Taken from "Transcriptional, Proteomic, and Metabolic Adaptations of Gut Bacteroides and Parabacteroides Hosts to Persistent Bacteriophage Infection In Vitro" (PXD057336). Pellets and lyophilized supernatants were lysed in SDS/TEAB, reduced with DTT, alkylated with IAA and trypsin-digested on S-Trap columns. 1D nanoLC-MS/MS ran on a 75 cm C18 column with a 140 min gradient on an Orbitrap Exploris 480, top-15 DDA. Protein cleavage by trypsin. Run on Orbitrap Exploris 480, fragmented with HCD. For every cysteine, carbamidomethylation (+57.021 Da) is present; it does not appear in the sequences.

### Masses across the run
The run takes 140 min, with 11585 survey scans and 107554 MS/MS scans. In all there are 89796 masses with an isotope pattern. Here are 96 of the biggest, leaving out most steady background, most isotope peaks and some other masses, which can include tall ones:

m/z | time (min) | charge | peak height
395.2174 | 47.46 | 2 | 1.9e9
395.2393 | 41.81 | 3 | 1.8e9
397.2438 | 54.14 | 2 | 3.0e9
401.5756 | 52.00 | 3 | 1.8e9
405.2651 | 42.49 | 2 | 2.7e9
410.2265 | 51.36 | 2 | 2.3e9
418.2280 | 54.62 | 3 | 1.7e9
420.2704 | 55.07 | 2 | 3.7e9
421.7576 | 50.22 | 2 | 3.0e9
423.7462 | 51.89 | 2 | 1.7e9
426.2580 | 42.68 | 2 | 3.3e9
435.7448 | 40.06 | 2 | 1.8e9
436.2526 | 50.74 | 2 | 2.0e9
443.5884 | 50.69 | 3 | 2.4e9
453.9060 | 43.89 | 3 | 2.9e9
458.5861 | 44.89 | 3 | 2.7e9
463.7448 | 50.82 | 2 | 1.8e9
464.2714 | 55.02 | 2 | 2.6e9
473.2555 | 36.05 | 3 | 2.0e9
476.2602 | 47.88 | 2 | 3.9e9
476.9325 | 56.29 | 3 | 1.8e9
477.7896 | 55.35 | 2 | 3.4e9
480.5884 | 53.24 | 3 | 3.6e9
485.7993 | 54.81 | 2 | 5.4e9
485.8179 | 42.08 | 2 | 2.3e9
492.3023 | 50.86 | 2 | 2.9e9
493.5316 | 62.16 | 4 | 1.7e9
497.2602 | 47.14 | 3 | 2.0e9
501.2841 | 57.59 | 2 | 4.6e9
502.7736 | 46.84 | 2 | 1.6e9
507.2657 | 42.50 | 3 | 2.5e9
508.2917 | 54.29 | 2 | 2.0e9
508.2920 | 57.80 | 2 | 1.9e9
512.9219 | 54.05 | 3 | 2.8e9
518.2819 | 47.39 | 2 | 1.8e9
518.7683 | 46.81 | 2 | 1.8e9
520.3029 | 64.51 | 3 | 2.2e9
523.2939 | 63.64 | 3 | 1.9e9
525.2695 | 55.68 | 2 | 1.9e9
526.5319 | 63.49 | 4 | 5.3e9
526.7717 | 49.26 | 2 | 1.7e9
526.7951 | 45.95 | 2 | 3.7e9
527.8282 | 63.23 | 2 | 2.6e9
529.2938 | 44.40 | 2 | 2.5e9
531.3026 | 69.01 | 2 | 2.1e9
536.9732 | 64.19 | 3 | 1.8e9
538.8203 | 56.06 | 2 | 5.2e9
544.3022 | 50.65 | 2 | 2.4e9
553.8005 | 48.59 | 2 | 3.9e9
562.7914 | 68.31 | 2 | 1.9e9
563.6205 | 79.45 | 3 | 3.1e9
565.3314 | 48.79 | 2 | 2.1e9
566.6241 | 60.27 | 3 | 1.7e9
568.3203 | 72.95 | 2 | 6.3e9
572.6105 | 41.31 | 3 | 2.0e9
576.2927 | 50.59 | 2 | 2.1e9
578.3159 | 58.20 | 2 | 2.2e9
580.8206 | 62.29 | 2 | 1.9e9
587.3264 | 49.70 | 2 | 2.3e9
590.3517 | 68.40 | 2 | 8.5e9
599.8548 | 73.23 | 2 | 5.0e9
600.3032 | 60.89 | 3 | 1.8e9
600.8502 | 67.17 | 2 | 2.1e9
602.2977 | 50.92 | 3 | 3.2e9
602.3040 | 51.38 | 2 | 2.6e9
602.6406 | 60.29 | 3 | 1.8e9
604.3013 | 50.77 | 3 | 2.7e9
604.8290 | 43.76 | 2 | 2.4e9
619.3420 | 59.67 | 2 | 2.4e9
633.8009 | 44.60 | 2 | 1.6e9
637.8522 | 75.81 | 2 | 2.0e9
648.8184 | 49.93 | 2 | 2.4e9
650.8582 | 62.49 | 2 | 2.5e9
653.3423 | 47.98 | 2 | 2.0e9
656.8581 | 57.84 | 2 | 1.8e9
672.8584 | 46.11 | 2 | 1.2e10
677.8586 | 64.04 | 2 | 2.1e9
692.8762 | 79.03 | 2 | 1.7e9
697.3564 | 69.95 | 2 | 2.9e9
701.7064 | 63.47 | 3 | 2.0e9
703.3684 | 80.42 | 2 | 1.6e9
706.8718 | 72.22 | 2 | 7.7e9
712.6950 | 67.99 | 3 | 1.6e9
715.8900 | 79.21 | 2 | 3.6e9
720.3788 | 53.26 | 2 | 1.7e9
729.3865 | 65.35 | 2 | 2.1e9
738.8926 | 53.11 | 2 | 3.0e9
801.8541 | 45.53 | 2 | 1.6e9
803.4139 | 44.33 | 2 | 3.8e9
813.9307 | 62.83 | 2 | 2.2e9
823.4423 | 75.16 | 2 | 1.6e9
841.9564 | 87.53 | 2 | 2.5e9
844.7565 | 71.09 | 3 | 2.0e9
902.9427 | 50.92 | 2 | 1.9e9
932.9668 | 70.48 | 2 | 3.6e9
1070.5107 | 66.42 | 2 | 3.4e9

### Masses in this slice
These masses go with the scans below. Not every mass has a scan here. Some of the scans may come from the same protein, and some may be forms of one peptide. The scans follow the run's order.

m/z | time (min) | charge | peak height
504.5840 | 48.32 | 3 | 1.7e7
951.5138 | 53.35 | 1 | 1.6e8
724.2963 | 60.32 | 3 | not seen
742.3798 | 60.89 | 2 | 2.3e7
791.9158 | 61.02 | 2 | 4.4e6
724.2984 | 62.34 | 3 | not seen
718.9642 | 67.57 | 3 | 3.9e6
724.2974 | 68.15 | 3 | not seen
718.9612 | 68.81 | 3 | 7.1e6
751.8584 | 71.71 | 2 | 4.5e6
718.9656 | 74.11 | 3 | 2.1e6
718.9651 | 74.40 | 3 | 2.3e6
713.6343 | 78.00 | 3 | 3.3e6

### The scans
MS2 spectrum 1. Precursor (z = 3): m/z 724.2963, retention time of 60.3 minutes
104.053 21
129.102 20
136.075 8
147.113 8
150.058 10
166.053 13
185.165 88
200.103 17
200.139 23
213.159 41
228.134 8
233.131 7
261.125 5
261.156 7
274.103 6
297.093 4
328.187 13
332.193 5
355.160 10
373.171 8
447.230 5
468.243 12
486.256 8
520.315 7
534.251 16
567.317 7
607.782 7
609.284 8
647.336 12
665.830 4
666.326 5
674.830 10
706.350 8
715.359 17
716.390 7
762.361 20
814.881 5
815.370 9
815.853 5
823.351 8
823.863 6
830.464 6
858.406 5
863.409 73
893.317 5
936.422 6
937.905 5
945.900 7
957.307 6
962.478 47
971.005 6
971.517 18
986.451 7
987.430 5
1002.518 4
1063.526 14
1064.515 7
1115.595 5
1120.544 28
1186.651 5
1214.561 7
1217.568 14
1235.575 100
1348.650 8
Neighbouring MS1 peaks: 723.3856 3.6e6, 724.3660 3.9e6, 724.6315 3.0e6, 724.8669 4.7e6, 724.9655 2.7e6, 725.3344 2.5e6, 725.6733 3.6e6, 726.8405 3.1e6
Likeliest peptide: KEDKPEMPMGAPGM(+15.99)GGMGGMM(+15.99)
Match confidence: toss-up, 50%
Lower-ranked matches: KEDKPEMPMGAPGM(+15.99)GGMGGM(+15.99)M [long shot, 15%]; KEDKPEMPMGAPGMGGM(+15.99)GGMM(+15.99) [long shot, 15%]; something unlisted [long shot, 20%]
Positional isomers that this scan does not fully resolve.
Peak identities under the best match:
104.053 21 M immonium
129.102 20 n/a
136.075 8 n/a
147.113 8 n/a
150.058 10 n/a
166.053 13 y1
185.165 88 n/a
200.103 17 n/a
200.139 23 n/a
213.159 41 n/a
228.134 8 n/a
233.131 7 n/a
261.125 5 n/a
261.156 7 n/a
274.103 6 n/a
297.093 4 y2
328.187 13 n/a
332.193 5 n/a
355.160 10 b3-18
373.171 8 b3
447.230 5 n/a
468.243 12 n/a
486.256 8 n/a
520.315 7 n/a
534.251 16 n/a
567.317 7 n/a
607.782 7 b11^2
609.284 8 n/a
647.336 12 n/a
665.830 4 n/a
666.326 5 n/a
674.830 10 n/a
706.350 8 n/a
715.359 17 n/a
716.390 7 n/a
762.361 20 n/a
814.881 5 n/a
815.370 9 b16^2
815.853 5 n/a
823.351 8 n/a
823.863 6 n/a
830.464 6 n/a
858.406 5 b7
863.409 73 n/a
893.317 5 n/a
936.422 6 n/a
937.905 5 b19^2
945.900 7 n/a
957.307 6 n/a
962.478 47 n/a
971.005 6 n/a
971.517 18 n/a
986.451 7 n/a
987.430 5 n/a
1002.518 4 n/a
1063.526 14 n/a
1064.515 7 n/a
1115.595 5 n/a
1120.544 28 n/a
1186.651 5 n/a
1214.561 7 b11
1217.568 14 n/a
1235.575 100 n/a
1348.650 8 n/a
Probable second peptide in the scan: VLDGTVTDLSDANK [z=2] - y1 147.113, b2 213.159, y2 261.156, b3 328.187, y3 332.193, b5 486.256, y5 534.251, y6 647.336, y7 762.361, y8 863.409, y9 962.478, y10 1063.526, y11 1120.544, y12 1235.575

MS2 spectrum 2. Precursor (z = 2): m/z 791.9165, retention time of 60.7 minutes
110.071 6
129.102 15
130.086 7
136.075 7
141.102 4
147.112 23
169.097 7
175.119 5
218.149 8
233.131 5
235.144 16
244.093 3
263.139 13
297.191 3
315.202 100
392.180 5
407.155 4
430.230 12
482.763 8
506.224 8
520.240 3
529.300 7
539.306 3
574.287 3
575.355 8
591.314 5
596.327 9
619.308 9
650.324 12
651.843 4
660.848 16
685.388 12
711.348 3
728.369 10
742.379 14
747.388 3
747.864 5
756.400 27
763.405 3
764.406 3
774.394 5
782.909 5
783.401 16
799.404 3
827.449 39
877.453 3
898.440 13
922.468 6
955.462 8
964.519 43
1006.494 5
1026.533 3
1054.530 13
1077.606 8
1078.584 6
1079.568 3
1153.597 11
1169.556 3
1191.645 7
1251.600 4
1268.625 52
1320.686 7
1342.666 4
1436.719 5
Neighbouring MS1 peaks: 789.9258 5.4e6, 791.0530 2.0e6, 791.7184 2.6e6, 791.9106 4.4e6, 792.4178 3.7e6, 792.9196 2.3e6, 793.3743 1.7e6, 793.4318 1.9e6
Likeliest peptide: VYENLHAAGVVDPAK
Match confidence: near certain, 99%
Peak identities:
110.071 6 H immonium
129.102 15 y1-18
130.086 7 y1-17
136.075 7 Y immonium
141.102 4 internal PA-28
147.112 23 y1
169.097 7 internal PA
175.119 5 n/a
218.149 8 y2
233.131 5 n/a
235.144 16 a2
244.093 3 internal EN
263.139 13 b2
297.191 3 y3-18
315.202 100 y3
392.180 5 b3
407.155 4 internal YEN
430.230 12 y4
482.763 8 y10^2
506.224 8 b4
520.240 3 internal YENL
529.300 7 y5
539.306 3 y11^2
574.287 3 n/a
575.355 8 n/a
591.314 5 a5
596.327 9 y12^2
619.308 9 b5
650.324 12 n/a
651.843 4 y13-18^2
660.848 16 y13^2
685.388 12 y7
711.348 3 n/a
728.369 10 n/a
742.379 14 y14^2
747.388 3 n/a
747.864 5 n/a
756.400 27 n/a
763.405 3 n/a
764.406 3 n/a
774.394 5 n/a
782.909 5 p-18^2
783.401 16 p-17^2
799.404 3 n/a
827.449 39 n/a
877.453 3 n/a
898.440 13 b8
922.468 6 n/a
955.462 8 b9
964.519 43 y10
1006.494 5 n/a
1026.533 3 a10
1054.530 13 b10
1077.606 8 y11
1078.584 6 n/a
1079.568 3 n/a
1153.597 11 b11
1169.556 3 n/a
1191.645 7 y12
1251.600 4 b12-17
1268.625 52 b12
1320.686 7 y13
1342.666 4 n/a
1436.719 5 b14

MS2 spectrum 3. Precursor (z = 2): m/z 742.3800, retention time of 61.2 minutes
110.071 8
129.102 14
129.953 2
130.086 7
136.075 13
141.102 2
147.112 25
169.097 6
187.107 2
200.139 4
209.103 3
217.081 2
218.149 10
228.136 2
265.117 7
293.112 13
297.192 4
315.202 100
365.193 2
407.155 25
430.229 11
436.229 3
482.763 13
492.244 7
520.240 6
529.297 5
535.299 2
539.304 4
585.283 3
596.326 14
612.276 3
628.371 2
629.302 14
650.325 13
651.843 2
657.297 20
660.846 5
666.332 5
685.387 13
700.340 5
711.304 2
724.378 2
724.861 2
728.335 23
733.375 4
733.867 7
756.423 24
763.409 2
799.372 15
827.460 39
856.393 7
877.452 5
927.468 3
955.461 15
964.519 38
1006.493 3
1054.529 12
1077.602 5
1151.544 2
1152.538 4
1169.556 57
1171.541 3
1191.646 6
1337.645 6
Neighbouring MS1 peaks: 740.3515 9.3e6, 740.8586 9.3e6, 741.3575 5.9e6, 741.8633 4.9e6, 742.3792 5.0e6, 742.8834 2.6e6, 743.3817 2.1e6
Against scan 2, this peptide measures about 99.07 Da lighter. The peaks in common include scan 2's y7, y10, y10^2, y11, y11^2, y12, y12^2 and y13^2. Moved by the same mass: scan 2's b3 to 293.112 (b2 here), b4 to 407.155 (b3 here), b5 to 520.240 (b4 here), b8 to 799.372 (b7 here), b9 to 856.393 (b8 here).
Likeliest peptide: YENLHAAGVVDPAK
Match confidence: near certain, 99%
Peak identities:
110.071 8 H immonium
129.102 14 y1-18
129.953 2 n/a
130.086 7 y1-17
136.075 13 Y immonium
141.102 2 internal PA-28
147.112 25 y1
169.097 6 internal PA
187.107 2 n/a
200.139 4 y2-18
209.103 3 internal HA
217.081 2 n/a
218.149 10 y2
228.136 2 internal NL
265.117 7 a2
293.112 13 b2
297.192 4 y3-18
315.202 100 y3
365.193 2 internal NLH
407.155 25 b3
430.229 11 y4
436.229 3 internal NLHA
482.763 13 y10^2
492.244 7 a4
520.240 6 b4
529.297 5 y5
535.299 2 n/a
539.304 4 y11^2
585.283 3 b11^2
596.326 14 y12^2
612.276 3 n/a
628.371 2 y6
629.302 14 a5
650.325 13 n/a
651.843 2 y13-18^2
657.297 20 b5
660.846 5 y13^2
666.332 5 n/a
685.387 13 y7
700.340 5 a6
711.304 2 b6-17
724.378 2 n/a
724.861 2 n/a
728.335 23 b6
733.375 4 p-18^2
733.867 7 p-17^2
756.423 24 y8
763.409 2 n/a
799.372 15 b7
827.460 39 y9
856.393 7 b8
877.452 5 n/a
927.468 3 a9
955.461 15 b9
964.519 38 y10
1006.493 3 n/a
1054.529 12 b10
1077.602 5 y11
1151.544 2 b11-18
1152.538 4 b11-17
1169.556 57 b11
1171.541 3 n/a
1191.646 6 y12
1337.645 6 b13

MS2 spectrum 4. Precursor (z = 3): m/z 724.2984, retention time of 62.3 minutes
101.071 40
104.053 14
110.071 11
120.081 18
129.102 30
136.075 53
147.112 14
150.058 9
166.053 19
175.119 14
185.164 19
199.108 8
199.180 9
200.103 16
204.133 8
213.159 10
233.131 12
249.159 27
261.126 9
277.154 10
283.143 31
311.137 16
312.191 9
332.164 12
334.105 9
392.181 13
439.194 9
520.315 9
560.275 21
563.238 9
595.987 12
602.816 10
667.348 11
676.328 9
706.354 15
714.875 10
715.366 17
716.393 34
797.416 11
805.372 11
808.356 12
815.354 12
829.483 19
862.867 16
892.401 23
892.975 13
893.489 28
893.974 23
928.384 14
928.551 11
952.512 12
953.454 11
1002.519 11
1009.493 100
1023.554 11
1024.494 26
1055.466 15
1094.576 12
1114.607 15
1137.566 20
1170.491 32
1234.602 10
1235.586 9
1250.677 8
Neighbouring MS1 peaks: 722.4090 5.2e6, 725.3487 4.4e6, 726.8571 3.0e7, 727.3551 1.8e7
Likeliest peptide: KEDKPEM(+15.99)PMGAPGMGGMGGMM(+15.99)
Match confidence: long shot, 10%
Lower-ranked matches: KEDKPEM(+15.99)PMGAPGMGGMGGM(+15.99)M [long shot, 10%]; KEDKPEMPM(+15.99)GAPGMGGMGGMM(+15.99) [long shot, 5%]; KEDKPEM(+15.99)PMGAPGMGGM(+15.99)GGMM [long shot, 5%]; something unlisted [likely, 70%]
Positional isomers that this scan does not fully resolve.
Peak identities under the best match:
101.071 40 n/a
104.053 14 M immonium
110.071 11 n/a
120.081 18 n/a
129.102 30 n/a
136.075 53 n/a
147.112 14 n/a
150.058 9 n/a
166.053 19 y1
175.119 14 n/a
185.164 19 n/a
199.108 8 n/a
199.180 9 n/a
200.103 16 n/a
204.133 8 n/a
213.159 10 n/a
233.131 12 n/a
249.159 27 n/a
261.126 9 n/a
277.154 10 n/a
283.143 31 n/a
311.137 16 n/a
312.191 9 n/a
332.164 12 n/a
334.105 9 n/a
392.181 13 n/a
439.194 9 n/a
520.315 9 n/a
560.275 21 n/a
563.238 9 n/a
595.987 12 n/a
602.816 10 n/a
667.348 11 n/a
676.328 9 n/a
706.354 15 n/a
714.875 10 n/a
715.366 17 n/a
716.393 34 n/a
797.416 11 n/a
805.372 11 n/a
808.356 12 n/a
815.354 12 b16^2
829.483 19 n/a
862.867 16 n/a
892.401 23 n/a
892.975 13 n/a
893.489 28 n/a
893.974 23 n/a
928.384 14 n/a
928.551 11 n/a
952.512 12 n/a
953.454 11 b8-18
1002.519 11 n/a
1009.493 100 n/a
1023.554 11 n/a
1024.494 26 n/a
1055.466 15 n/a
1094.576 12 n/a
1114.607 15 n/a
1137.566 20 n/a
1170.491 32 n/a
1234.602 10 n/a
1235.586 9 n/a
1250.677 8 n/a
Probable second peptide in the scan: IYDYSELSDADR [z=2] - y1 175.119, b2 277.154, b3 392.181, y5 563.238, y6 676.328, y7 805.372, y8 892.401, y9 1055.466, y10 1170.491

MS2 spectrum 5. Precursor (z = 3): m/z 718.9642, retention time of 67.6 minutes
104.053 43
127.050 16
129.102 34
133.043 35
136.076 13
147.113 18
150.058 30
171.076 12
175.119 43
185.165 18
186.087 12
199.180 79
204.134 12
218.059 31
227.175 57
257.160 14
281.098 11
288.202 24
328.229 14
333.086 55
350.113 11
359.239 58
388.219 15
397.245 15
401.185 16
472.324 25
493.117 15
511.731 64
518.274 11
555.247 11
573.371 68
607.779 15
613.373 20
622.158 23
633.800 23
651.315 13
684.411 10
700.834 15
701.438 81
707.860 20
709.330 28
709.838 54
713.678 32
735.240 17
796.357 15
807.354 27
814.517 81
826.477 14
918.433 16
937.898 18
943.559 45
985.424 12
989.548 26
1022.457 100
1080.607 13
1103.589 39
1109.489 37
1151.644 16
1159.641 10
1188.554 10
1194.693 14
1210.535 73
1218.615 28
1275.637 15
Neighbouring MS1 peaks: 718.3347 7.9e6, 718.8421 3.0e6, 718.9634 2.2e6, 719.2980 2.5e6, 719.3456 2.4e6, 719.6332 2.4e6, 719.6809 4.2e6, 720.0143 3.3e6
Likeliest peptide: KEDKPEMPMGAPGMGGM(+15.99)GGMM
Match confidence: toss-up, 45%
Lower-ranked matches: KEDKPEMPMGAPGM(+15.99)GGMGGMM [long shot, 10%]; something unlisted [toss-up, 45%]
Positional isomers that this scan does not fully resolve.
Peak identities under the best match:
104.053 43 M immonium
127.050 16 n/a
129.102 34 n/a
133.043 35 n/a
136.076 13 n/a
147.113 18 n/a
150.058 30 y1
171.076 12 n/a
175.119 43 n/a
185.165 18 n/a
186.087 12 n/a
199.180 79 n/a
204.134 12 n/a
218.059 31 n/a
227.175 57 n/a
257.160 14 n/a
281.098 11 y2
288.202 24 n/a
328.229 14 n/a
333.086 55 n/a
350.113 11 n/a
359.239 58 n/a
388.219 15 n/a
397.245 15 n/a
401.185 16 n/a
472.324 25 n/a
493.117 15 n/a
511.731 64 n/a
518.274 11 n/a
555.247 11 n/a
573.371 68 n/a
607.779 15 b11^2
613.373 20 n/a
622.158 23 n/a
633.800 23 n/a
651.315 13 n/a
684.411 10 n/a
700.834 15 n/a
701.438 81 n/a
707.860 20 n/a
709.330 28 n/a
709.838 54 n/a
713.678 32 n/a
735.240 17 n/a
796.357 15 n/a
807.354 27 b16^2
814.517 81 n/a
826.477 14 n/a
918.433 16 n/a
937.898 18 b19^2
943.559 45 n/a
985.424 12 n/a
989.548 26 n/a
1022.457 100 n/a
1080.607 13 n/a
1103.589 39 n/a
1109.489 37 n/a
1151.644 16 n/a
1159.641 10 n/a
1188.554 10 n/a
1194.693 14 n/a
1210.535 73 n/a
1218.615 28 n/a
1275.637 15 n/a
Probable second peptide in the scan: CGDCELQTLALR [z=2] - y1 175.119, b2 218.059, y2 288.202, b3 333.086, y3 359.239, y4 472.324, b4 493.117, y5 573.371, b5 622.158, b6 735.240, y7 814.517, y8 943.559, y9 1103.589, y10 1218.615, y11 1275.637

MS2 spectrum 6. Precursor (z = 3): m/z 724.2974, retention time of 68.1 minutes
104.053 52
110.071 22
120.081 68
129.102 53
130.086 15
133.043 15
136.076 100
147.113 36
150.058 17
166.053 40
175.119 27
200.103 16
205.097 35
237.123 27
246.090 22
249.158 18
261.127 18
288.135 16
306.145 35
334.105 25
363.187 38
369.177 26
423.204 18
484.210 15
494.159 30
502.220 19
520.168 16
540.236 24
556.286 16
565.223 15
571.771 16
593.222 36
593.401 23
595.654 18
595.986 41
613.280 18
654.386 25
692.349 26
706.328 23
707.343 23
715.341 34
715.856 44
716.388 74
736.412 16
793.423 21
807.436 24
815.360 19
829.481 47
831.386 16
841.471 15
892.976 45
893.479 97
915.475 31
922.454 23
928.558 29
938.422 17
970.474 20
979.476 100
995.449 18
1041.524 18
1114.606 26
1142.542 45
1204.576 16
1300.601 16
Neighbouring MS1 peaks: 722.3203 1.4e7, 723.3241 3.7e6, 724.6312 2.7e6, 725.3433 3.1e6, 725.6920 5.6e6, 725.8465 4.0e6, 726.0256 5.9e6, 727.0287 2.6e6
Likeliest peptide: KEDKPEM(+15.99)PMGAPGMGGMGGMM(+15.99)
Match confidence: long shot, 10%
Lower-ranked matches: KEDKPEMPM(+15.99)GAPGMGGMGGMM(+15.99) [long shot, 10%]; KEDKPEMPMGAPGM(+15.99)GGMGGMM(+15.99) [long shot, 5%]; KEDKPEM(+15.99)PMGAPGMGGM(+15.99)GGMM [long shot, 5%]; something unlisted [likely, 70%]
Positional isomers that this scan does not fully resolve.
Peak identities under the best match:
104.053 52 M immonium
110.071 22 n/a
120.081 68 n/a
129.102 53 n/a
130.086 15 n/a
133.043 15 n/a
136.076 100 n/a
147.113 36 n/a
150.058 17 n/a
166.053 40 y1
175.119 27 n/a
200.103 16 n/a
205.097 35 n/a
237.123 27 n/a
246.090 22 n/a
249.158 18 n/a
261.127 18 n/a
288.135 16 n/a
306.145 35 n/a
334.105 25 n/a
363.187 38 n/a
369.177 26 n/a
423.204 18 n/a
484.210 15 n/a
494.159 30 n/a
502.220 19 n/a
520.168 16 n/a
540.236 24 n/a
556.286 16 n/a
565.223 15 n/a
571.771 16 n/a
593.222 36 n/a
593.401 23 n/a
595.654 18 n/a
595.986 41 n/a
613.280 18 n/a
654.386 25 n/a
692.349 26 n/a
706.328 23 n/a
707.343 23 n/a
715.341 34 n/a
715.856 44 n/a
716.388 74 n/a
736.412 16 n/a
793.423 21 n/a
807.436 24 n/a
815.360 19 b16^2
829.481 47 n/a
831.386 16 n/a
841.471 15 n/a
892.976 45 n/a
893.479 97 n/a
915.475 31 n/a
922.454 23 n/a
928.558 29 n/a
938.422 17 n/a
970.474 20 n/a
979.476 100 n/a
995.449 18 n/a
1041.524 18 n/a
1114.606 26 n/a
1142.542 45 n/a
1204.576 16 n/a
1300.601 16 n/a

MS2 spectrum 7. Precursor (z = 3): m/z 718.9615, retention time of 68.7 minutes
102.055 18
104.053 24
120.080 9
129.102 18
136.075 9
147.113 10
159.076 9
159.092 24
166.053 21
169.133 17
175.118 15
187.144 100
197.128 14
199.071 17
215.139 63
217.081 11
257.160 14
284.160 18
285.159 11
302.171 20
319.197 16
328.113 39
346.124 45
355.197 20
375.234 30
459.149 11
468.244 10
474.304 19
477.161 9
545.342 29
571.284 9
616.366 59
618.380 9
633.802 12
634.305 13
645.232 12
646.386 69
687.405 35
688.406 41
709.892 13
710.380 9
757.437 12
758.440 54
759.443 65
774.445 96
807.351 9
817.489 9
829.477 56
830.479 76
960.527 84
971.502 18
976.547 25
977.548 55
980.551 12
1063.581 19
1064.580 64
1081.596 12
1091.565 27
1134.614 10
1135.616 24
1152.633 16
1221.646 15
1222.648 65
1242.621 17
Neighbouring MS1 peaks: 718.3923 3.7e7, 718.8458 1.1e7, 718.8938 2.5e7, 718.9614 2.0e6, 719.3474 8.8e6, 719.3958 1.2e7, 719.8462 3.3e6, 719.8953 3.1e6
Likeliest peptide: KEDKPEMPMGAPGMGGMGGMM(+15.99)
Match confidence: long shot, 25%
Lower-ranked matches: KEDKPEM(+15.99)PMGAPGMGGMGGMM [long shot, 10%]; KEDKPEMPMGAPGMGGMGGM(+15.99)M [long shot, 5%]; KEDKPEMPM(+15.99)GAPGMGGMGGMM [long shot, 5%]; something unlisted [toss-up, 55%]
Positional isomers that this scan does not fully resolve.
Peak identities under the best match:
102.055 18 E immonium
104.053 24 M immonium
120.080 9 n/a
129.102 18 n/a
136.075 9 n/a
147.113 10 n/a
159.076 9 n/a
159.092 24 n/a
166.053 21 y1
169.133 17 n/a
175.118 15 n/a
187.144 100 n/a
197.128 14 n/a
199.071 17 n/a
215.139 63 n/a
217.081 11 n/a
257.160 14 n/a
284.160 18 n/a
285.159 11 n/a
302.171 20 n/a
319.197 16 n/a
328.113 39 n/a
346.124 45 n/a
355.197 20 n/a
375.234 30 n/a
459.149 11 n/a
468.244 10 n/a
474.304 19 n/a
477.161 9 n/a
545.342 29 n/a
571.284 9 n/a
616.366 59 n/a
618.380 9 n/a
633.802 12 n/a
634.305 13 n/a
645.232 12 n/a
646.386 69 n/a
687.405 35 n/a
688.406 41 n/a
709.892 13 n/a
710.380 9 n/a
757.437 12 n/a
758.440 54 n/a
759.443 65 n/a
774.445 96 n/a
807.351 9 b16^2
817.489 9 n/a
829.477 56 n/a
830.479 76 n/a
960.527 84 n/a
971.502 18 n/a
976.547 25 n/a
977.548 55 n/a
980.551 12 n/a
1063.581 19 n/a
1064.580 64 n/a
1081.596 12 n/a
1091.565 27 n/a
1134.614 10 n/a
1135.616 24 n/a
1152.633 16 n/a
1221.646 15 n/a
1222.648 65 n/a
1242.621 17 n/a
Probable second peptide in the scan: TLSASFAAAPSITAK [z=2] - y1 147.113, b2 215.139, b3 302.171, y3 319.197, y6 616.366, y7 687.405, y8 758.440, y9 829.477, y10 976.547, y11 1063.581, y12 1134.614, y13 1221.646

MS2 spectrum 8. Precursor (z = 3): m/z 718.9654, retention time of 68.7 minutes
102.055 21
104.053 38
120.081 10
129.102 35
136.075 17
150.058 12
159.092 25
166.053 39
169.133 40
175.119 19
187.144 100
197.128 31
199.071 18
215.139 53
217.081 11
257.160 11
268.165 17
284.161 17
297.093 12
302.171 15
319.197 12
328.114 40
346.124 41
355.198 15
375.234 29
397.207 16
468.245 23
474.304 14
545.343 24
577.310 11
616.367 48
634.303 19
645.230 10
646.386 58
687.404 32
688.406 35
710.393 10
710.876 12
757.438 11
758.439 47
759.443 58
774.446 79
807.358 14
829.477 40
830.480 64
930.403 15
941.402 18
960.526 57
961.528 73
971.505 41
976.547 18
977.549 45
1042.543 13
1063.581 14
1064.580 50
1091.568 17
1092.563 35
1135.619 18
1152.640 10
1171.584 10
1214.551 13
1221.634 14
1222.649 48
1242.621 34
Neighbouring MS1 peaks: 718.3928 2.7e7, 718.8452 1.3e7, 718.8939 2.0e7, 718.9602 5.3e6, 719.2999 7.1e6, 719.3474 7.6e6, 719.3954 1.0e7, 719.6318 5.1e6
Likeliest peptide: KEDKPEMPMGAPGMGGMGGMM(+15.99)
Match confidence: toss-up, 45%
Lower-ranked matches: KEDKPEMPMGAPGMGGMGGM(+15.99)M [long shot, 15%]; something unlisted [toss-up, 40%]
Positional isomers that this scan does not fully resolve.
Peak identities under the best match:
102.055 21 E immonium
104.053 38 M immonium
120.081 10 n/a
129.102 35 n/a
136.075 17 n/a
150.058 12 n/a
159.092 25 n/a
166.053 39 y1
169.133 40 n/a
175.119 19 n/a
187.144 100 n/a
197.128 31 n/a
199.071 18 n/a
215.139 53 n/a
217.081 11 n/a
257.160 11 n/a
268.165 17 n/a
284.161 17 n/a
297.093 12 y2
302.171 15 n/a
319.197 12 n/a
328.114 40 n/a
346.124 41 n/a
355.198 15 n/a
375.234 29 n/a
397.207 16 n/a
468.245 23 n/a
474.304 14 n/a
545.343 24 n/a
577.310 11 n/a
616.367 48 n/a
634.303 19 n/a
645.230 10 n/a
646.386 58 n/a
687.404 32 n/a
688.406 35 n/a
710.393 10 n/a
710.876 12 n/a
757.438 11 n/a
758.439 47 n/a
759.443 58 n/a
774.446 79 n/a
807.358 14 b16^2
829.477 40 n/a
830.480 64 n/a
930.403 15 n/a
941.402 18 n/a
960.526 57 n/a
961.528 73 n/a
971.505 41 n/a
976.547 18 n/a
977.549 45 n/a
1042.543 13 n/a
1063.581 14 n/a
1064.580 50 n/a
1091.568 17 n/a
1092.563 35 n/a
1135.619 18 n/a
1152.640 10 n/a
1171.584 10 n/a
1214.551 13 b11
1221.634 14 n/a
1222.649 48 n/a
1242.621 34 n/a
Probable second peptide in the scan: ESEMWQTAVTVR [z=2] - y1 175.119, b2 217.081, b3 346.124, y3 375.234, y4 474.304, y5 545.343, y6 646.386, y7 774.446, y8 960.526, y9 1091.568

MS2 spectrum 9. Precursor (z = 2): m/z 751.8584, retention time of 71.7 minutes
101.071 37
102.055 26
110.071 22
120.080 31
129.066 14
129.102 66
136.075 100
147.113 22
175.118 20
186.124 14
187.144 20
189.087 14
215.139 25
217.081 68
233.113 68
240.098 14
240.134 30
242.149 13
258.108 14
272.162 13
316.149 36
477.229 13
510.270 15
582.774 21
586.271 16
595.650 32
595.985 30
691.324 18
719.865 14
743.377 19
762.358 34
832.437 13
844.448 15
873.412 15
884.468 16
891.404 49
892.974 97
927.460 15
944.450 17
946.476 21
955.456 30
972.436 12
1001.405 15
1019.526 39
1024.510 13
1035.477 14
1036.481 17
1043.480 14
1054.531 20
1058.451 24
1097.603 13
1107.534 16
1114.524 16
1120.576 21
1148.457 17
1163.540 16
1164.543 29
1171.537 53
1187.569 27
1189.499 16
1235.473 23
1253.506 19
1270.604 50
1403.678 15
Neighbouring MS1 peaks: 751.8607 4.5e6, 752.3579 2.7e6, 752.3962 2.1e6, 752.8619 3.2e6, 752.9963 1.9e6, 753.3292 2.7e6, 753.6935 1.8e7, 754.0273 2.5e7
Likeliest peptide: TDVYENLHAAGVVD
Match confidence: near certain, 99%
Peak identities:
101.071 37 n/a
102.055 26 E immonium
110.071 22 H immonium
120.080 31 n/a
129.066 14 n/a
129.102 66 n/a
136.075 100 Y immonium
147.113 22 n/a
175.118 20 n/a
186.124 14 n/a
187.144 20 n/a
189.087 14 a2
215.139 25 n/a
217.081 68 b2
233.113 68 y2
240.098 14 n/a
240.134 30 n/a
242.149 13 n/a
258.108 14 n/a
272.162 13 n/a
316.149 36 b3
477.229 13 n/a
510.270 15 n/a
582.774 21 n/a
586.271 16 b11^2
595.650 32 n/a
595.985 30 n/a
691.324 18 n/a
719.865 14 n/a
743.377 19 n/a
762.358 34 n/a
832.437 13 n/a
844.448 15 n/a
873.412 15 n/a
884.468 16 n/a
891.404 49 n/a
892.974 97 n/a
927.460 15 n/a
944.450 17 a8
946.476 21 n/a
955.456 30 n/a
972.436 12 b8
1001.405 15 n/a
1019.526 39 n/a
1024.510 13 y10
1035.477 14 n/a
1036.481 17 n/a
1043.480 14 b9
1054.531 20 n/a
1058.451 24 n/a
1097.603 13 n/a
1107.534 16 n/a
1114.524 16 b10
1120.576 21 n/a
1148.457 17 n/a
1163.540 16 n/a
1164.543 29 n/a
1171.537 53 b11
1187.569 27 y11
1189.499 16 n/a
1235.473 23 n/a
1253.506 19 n/a
1270.604 50 b12
1403.678 15 n/a

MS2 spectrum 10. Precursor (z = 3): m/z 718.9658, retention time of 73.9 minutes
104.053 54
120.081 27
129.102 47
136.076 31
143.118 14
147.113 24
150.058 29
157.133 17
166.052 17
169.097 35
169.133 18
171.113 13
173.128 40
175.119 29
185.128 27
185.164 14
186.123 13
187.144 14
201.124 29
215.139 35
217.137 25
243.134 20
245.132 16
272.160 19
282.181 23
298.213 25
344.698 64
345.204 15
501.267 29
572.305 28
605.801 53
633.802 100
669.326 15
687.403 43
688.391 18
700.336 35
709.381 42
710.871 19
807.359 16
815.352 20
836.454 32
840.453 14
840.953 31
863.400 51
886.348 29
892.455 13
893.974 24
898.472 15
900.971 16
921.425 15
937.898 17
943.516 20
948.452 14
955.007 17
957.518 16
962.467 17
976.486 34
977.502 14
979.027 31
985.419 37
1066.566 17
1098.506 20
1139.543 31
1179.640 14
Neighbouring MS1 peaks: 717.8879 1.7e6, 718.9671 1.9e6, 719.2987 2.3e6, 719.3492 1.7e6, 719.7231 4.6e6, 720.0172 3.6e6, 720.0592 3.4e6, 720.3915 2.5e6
Likeliest peptide: KEDKPEM(+15.99)PMGAPGMGGMGGMM
Match confidence: long shot, 20%
Lower-ranked matches: KEDKPEMPMGAPGMGGM(+15.99)GGMM [long shot, 15%]; KEDKPEMPM(+15.99)GAPGMGGMGGMM [long shot, 10%]; KEDKPEMPMGAPGM(+15.99)GGMGGMM [long shot, 10%]; something unlisted [toss-up, 45%]
Positional isomers that this scan does not fully resolve.
Peak identities under the best match:
104.053 54 M immonium
120.081 27 n/a
129.102 47 n/a
136.076 31 n/a
143.118 14 n/a
147.113 24 n/a
150.058 29 y1
157.133 17 n/a
166.052 17 n/a
169.097 35 n/a
169.133 18 n/a
171.113 13 n/a
173.128 40 n/a
175.119 29 n/a
185.128 27 n/a
185.164 14 n/a
186.123 13 n/a
187.144 14 n/a
201.124 29 n/a
215.139 35 n/a
217.137 25 n/a
243.134 20 n/a
245.132 16 n/a
272.160 19 n/a
282.181 23 n/a
298.213 25 n/a
344.698 64 n/a
345.204 15 n/a
501.267 29 b4
572.305 28 n/a
605.801 53 n/a
633.802 100 n/a
669.326 15 n/a
687.403 43 n/a
688.391 18 n/a
700.336 35 n/a
709.381 42 n/a
710.871 19 n/a
807.359 16 n/a
815.352 20 b16^2
836.454 32 n/a
840.453 14 n/a
840.953 31 n/a
863.400 51 n/a
886.348 29 n/a
892.455 13 n/a
893.974 24 n/a
898.472 15 n/a
900.971 16 n/a
921.425 15 n/a
937.898 17 b19^2
943.516 20 n/a
948.452 14 n/a
955.007 17 n/a
957.518 16 n/a
962.467 17 n/a
976.486 34 n/a
977.502 14 n/a
979.027 31 n/a
985.419 37 n/a
1066.566 17 n/a
1098.506 20 n/a
1139.543 31 n/a
1179.640 14 n/a

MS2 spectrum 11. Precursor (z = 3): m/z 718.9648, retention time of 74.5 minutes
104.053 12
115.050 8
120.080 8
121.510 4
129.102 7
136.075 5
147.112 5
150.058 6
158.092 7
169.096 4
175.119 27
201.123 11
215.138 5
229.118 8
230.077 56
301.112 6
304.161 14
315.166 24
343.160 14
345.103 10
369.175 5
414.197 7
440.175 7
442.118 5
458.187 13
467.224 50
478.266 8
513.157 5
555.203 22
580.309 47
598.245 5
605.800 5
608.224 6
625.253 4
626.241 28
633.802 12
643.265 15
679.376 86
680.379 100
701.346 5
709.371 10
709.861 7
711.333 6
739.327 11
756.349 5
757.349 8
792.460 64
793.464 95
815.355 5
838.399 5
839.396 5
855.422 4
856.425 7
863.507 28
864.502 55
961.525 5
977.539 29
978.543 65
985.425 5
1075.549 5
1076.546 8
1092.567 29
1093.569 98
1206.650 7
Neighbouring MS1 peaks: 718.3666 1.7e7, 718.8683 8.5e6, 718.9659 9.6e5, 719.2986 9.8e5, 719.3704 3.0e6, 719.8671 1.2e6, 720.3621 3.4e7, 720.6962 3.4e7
Likeliest peptide: unidentified
Several fragments fit a peptide of similar m/z: GGDLDNAIVIYER [z=2] - b2 115.050, y1 175.119, b3 230.077, y2 304.161, b4 343.160, b5 458.187, y3 467.224, y4 580.309, b7 643.265, y5 679.376, b8 756.349, y6 792.460, b9 855.422, y8 977.539, y9 1092.567

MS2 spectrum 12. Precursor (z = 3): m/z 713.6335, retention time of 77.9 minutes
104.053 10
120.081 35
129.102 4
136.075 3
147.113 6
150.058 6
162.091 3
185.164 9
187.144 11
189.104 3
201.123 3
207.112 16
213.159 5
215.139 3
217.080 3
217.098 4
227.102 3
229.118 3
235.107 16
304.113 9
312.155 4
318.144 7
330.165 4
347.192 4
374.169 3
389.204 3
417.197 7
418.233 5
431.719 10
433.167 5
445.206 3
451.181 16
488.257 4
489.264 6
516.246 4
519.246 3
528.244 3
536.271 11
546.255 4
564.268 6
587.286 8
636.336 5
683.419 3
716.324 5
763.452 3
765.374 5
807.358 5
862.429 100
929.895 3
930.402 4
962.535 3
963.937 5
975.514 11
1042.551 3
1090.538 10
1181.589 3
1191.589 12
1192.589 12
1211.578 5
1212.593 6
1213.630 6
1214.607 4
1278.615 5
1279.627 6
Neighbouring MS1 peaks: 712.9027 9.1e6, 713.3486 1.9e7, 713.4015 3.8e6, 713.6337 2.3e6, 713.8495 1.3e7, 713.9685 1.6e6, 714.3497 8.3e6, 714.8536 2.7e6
Likeliest peptide: KEDKPEMPMGAPGMGGMGGMM
Match confidence: toss-up, 60%
Lower-ranked matches: something unlisted [toss-up, 40%]
Peak identities:
104.053 10 M immonium
120.081 35 n/a
129.102 4 n/a
136.075 3 n/a
147.113 6 n/a
150.058 6 y1
162.091 3 n/a
185.164 9 n/a
187.144 11 n/a
189.104 3 n/a
201.123 3 n/a
207.112 16 n/a
213.159 5 n/a
215.139 3 n/a
217.080 3 n/a
217.098 4 n/a
227.102 3 n/a
229.118 3 n/a
235.107 16 n/a
304.113 9 n/a
312.155 4 n/a
318.144 7 n/a
330.165 4 n/a
347.192 4 n/a
374.169 3 n/a
389.204 3 n/a
417.197 7 n/a
418.233 5 n/a
431.719 10 n/a
433.167 5 n/a
445.206 3 n/a
451.181 16 n/a
488.257 4 n/a
489.264 6 n/a
516.246 4 n/a
519.246 3 n/a
528.244 3 n/a
536.271 11 n/a
546.255 4 n/a
564.268 6 n/a
587.286 8 n/a
636.336 5 n/a
683.419 3 n/a
716.324 5 n/a
763.452 3 n/a
765.374 5 n/a
807.358 5 b16^2
862.429 100 n/a
929.895 3 b19^2
930.402 4 b19^2 M+1
962.535 3 n/a
963.937 5 n/a
975.514 11 n/a
1042.551 3 n/a
1090.538 10 n/a
1181.589 3 n/a
1191.589 12 n/a
1192.589 12 n/a
1211.578 5 n/a
1212.593 6 n/a
1213.630 6 n/a
1214.607 4 n/a
1278.615 5 n/a
1279.627 6 n/a
Probable second peptide in the scan: FSTDLPEFAAAEK [z=2] - y1 147.113, b2 235.107, y3 347.192, y4 418.233, b4 451.181, y5 489.264, b5 564.268, y6 636.336, y7 765.374, y8 862.429, y9 975.514, y10 1090.538, y11 1191.589, y12 1278.615

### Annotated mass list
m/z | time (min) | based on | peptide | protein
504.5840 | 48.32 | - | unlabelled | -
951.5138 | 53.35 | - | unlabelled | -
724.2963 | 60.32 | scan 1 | KEDKPEMPMGAPGM(+15.99)GGMGGMM(+15.99) (only a guess) | groL, if the peptide is right
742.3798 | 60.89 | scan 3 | YENLHAAGVVDPAK | groL
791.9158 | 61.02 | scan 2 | VYENLHAAGVVDPAK | groL
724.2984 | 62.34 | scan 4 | KEDKPEM(+15.99)PMGAPGMGGMGGMM(+15.99) (only a guess) | groL, if the peptide is right
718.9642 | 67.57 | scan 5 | KEDKPEMPMGAPGMGGM(+15.99)GGMM (only a guess) | groL, if the peptide is right
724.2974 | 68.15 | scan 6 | KEDKPEM(+15.99)PMGAPGMGGMGGMM(+15.99) (only a guess) | groL, if the peptide is right
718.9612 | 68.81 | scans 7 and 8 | KEDKPEMPMGAPGMGGMGGMM(+15.99) (only a guess) | groL, if the peptide is right
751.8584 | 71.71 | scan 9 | TDVYENLHAAGVVD | groL
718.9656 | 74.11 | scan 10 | KEDKPEM(+15.99)PMGAPGMGGMGGMM (only a guess) | groL, if the peptide is right
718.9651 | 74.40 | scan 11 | unlabelled | -
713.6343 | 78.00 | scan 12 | KEDKPEMPMGAPGMGGMGGMM (uncertain) | groL, if the peptide is right

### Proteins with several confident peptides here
- Scans 2, 3 and 9: 3 peptides of Chaperonin GroEL (groL, A0A139LU47, Bacteroides intestinalis). These scans cover residues 482-498 of its 545 residues. Scans 1, 4, 5, 6, 7, 8, 10 and 12 may belong here too.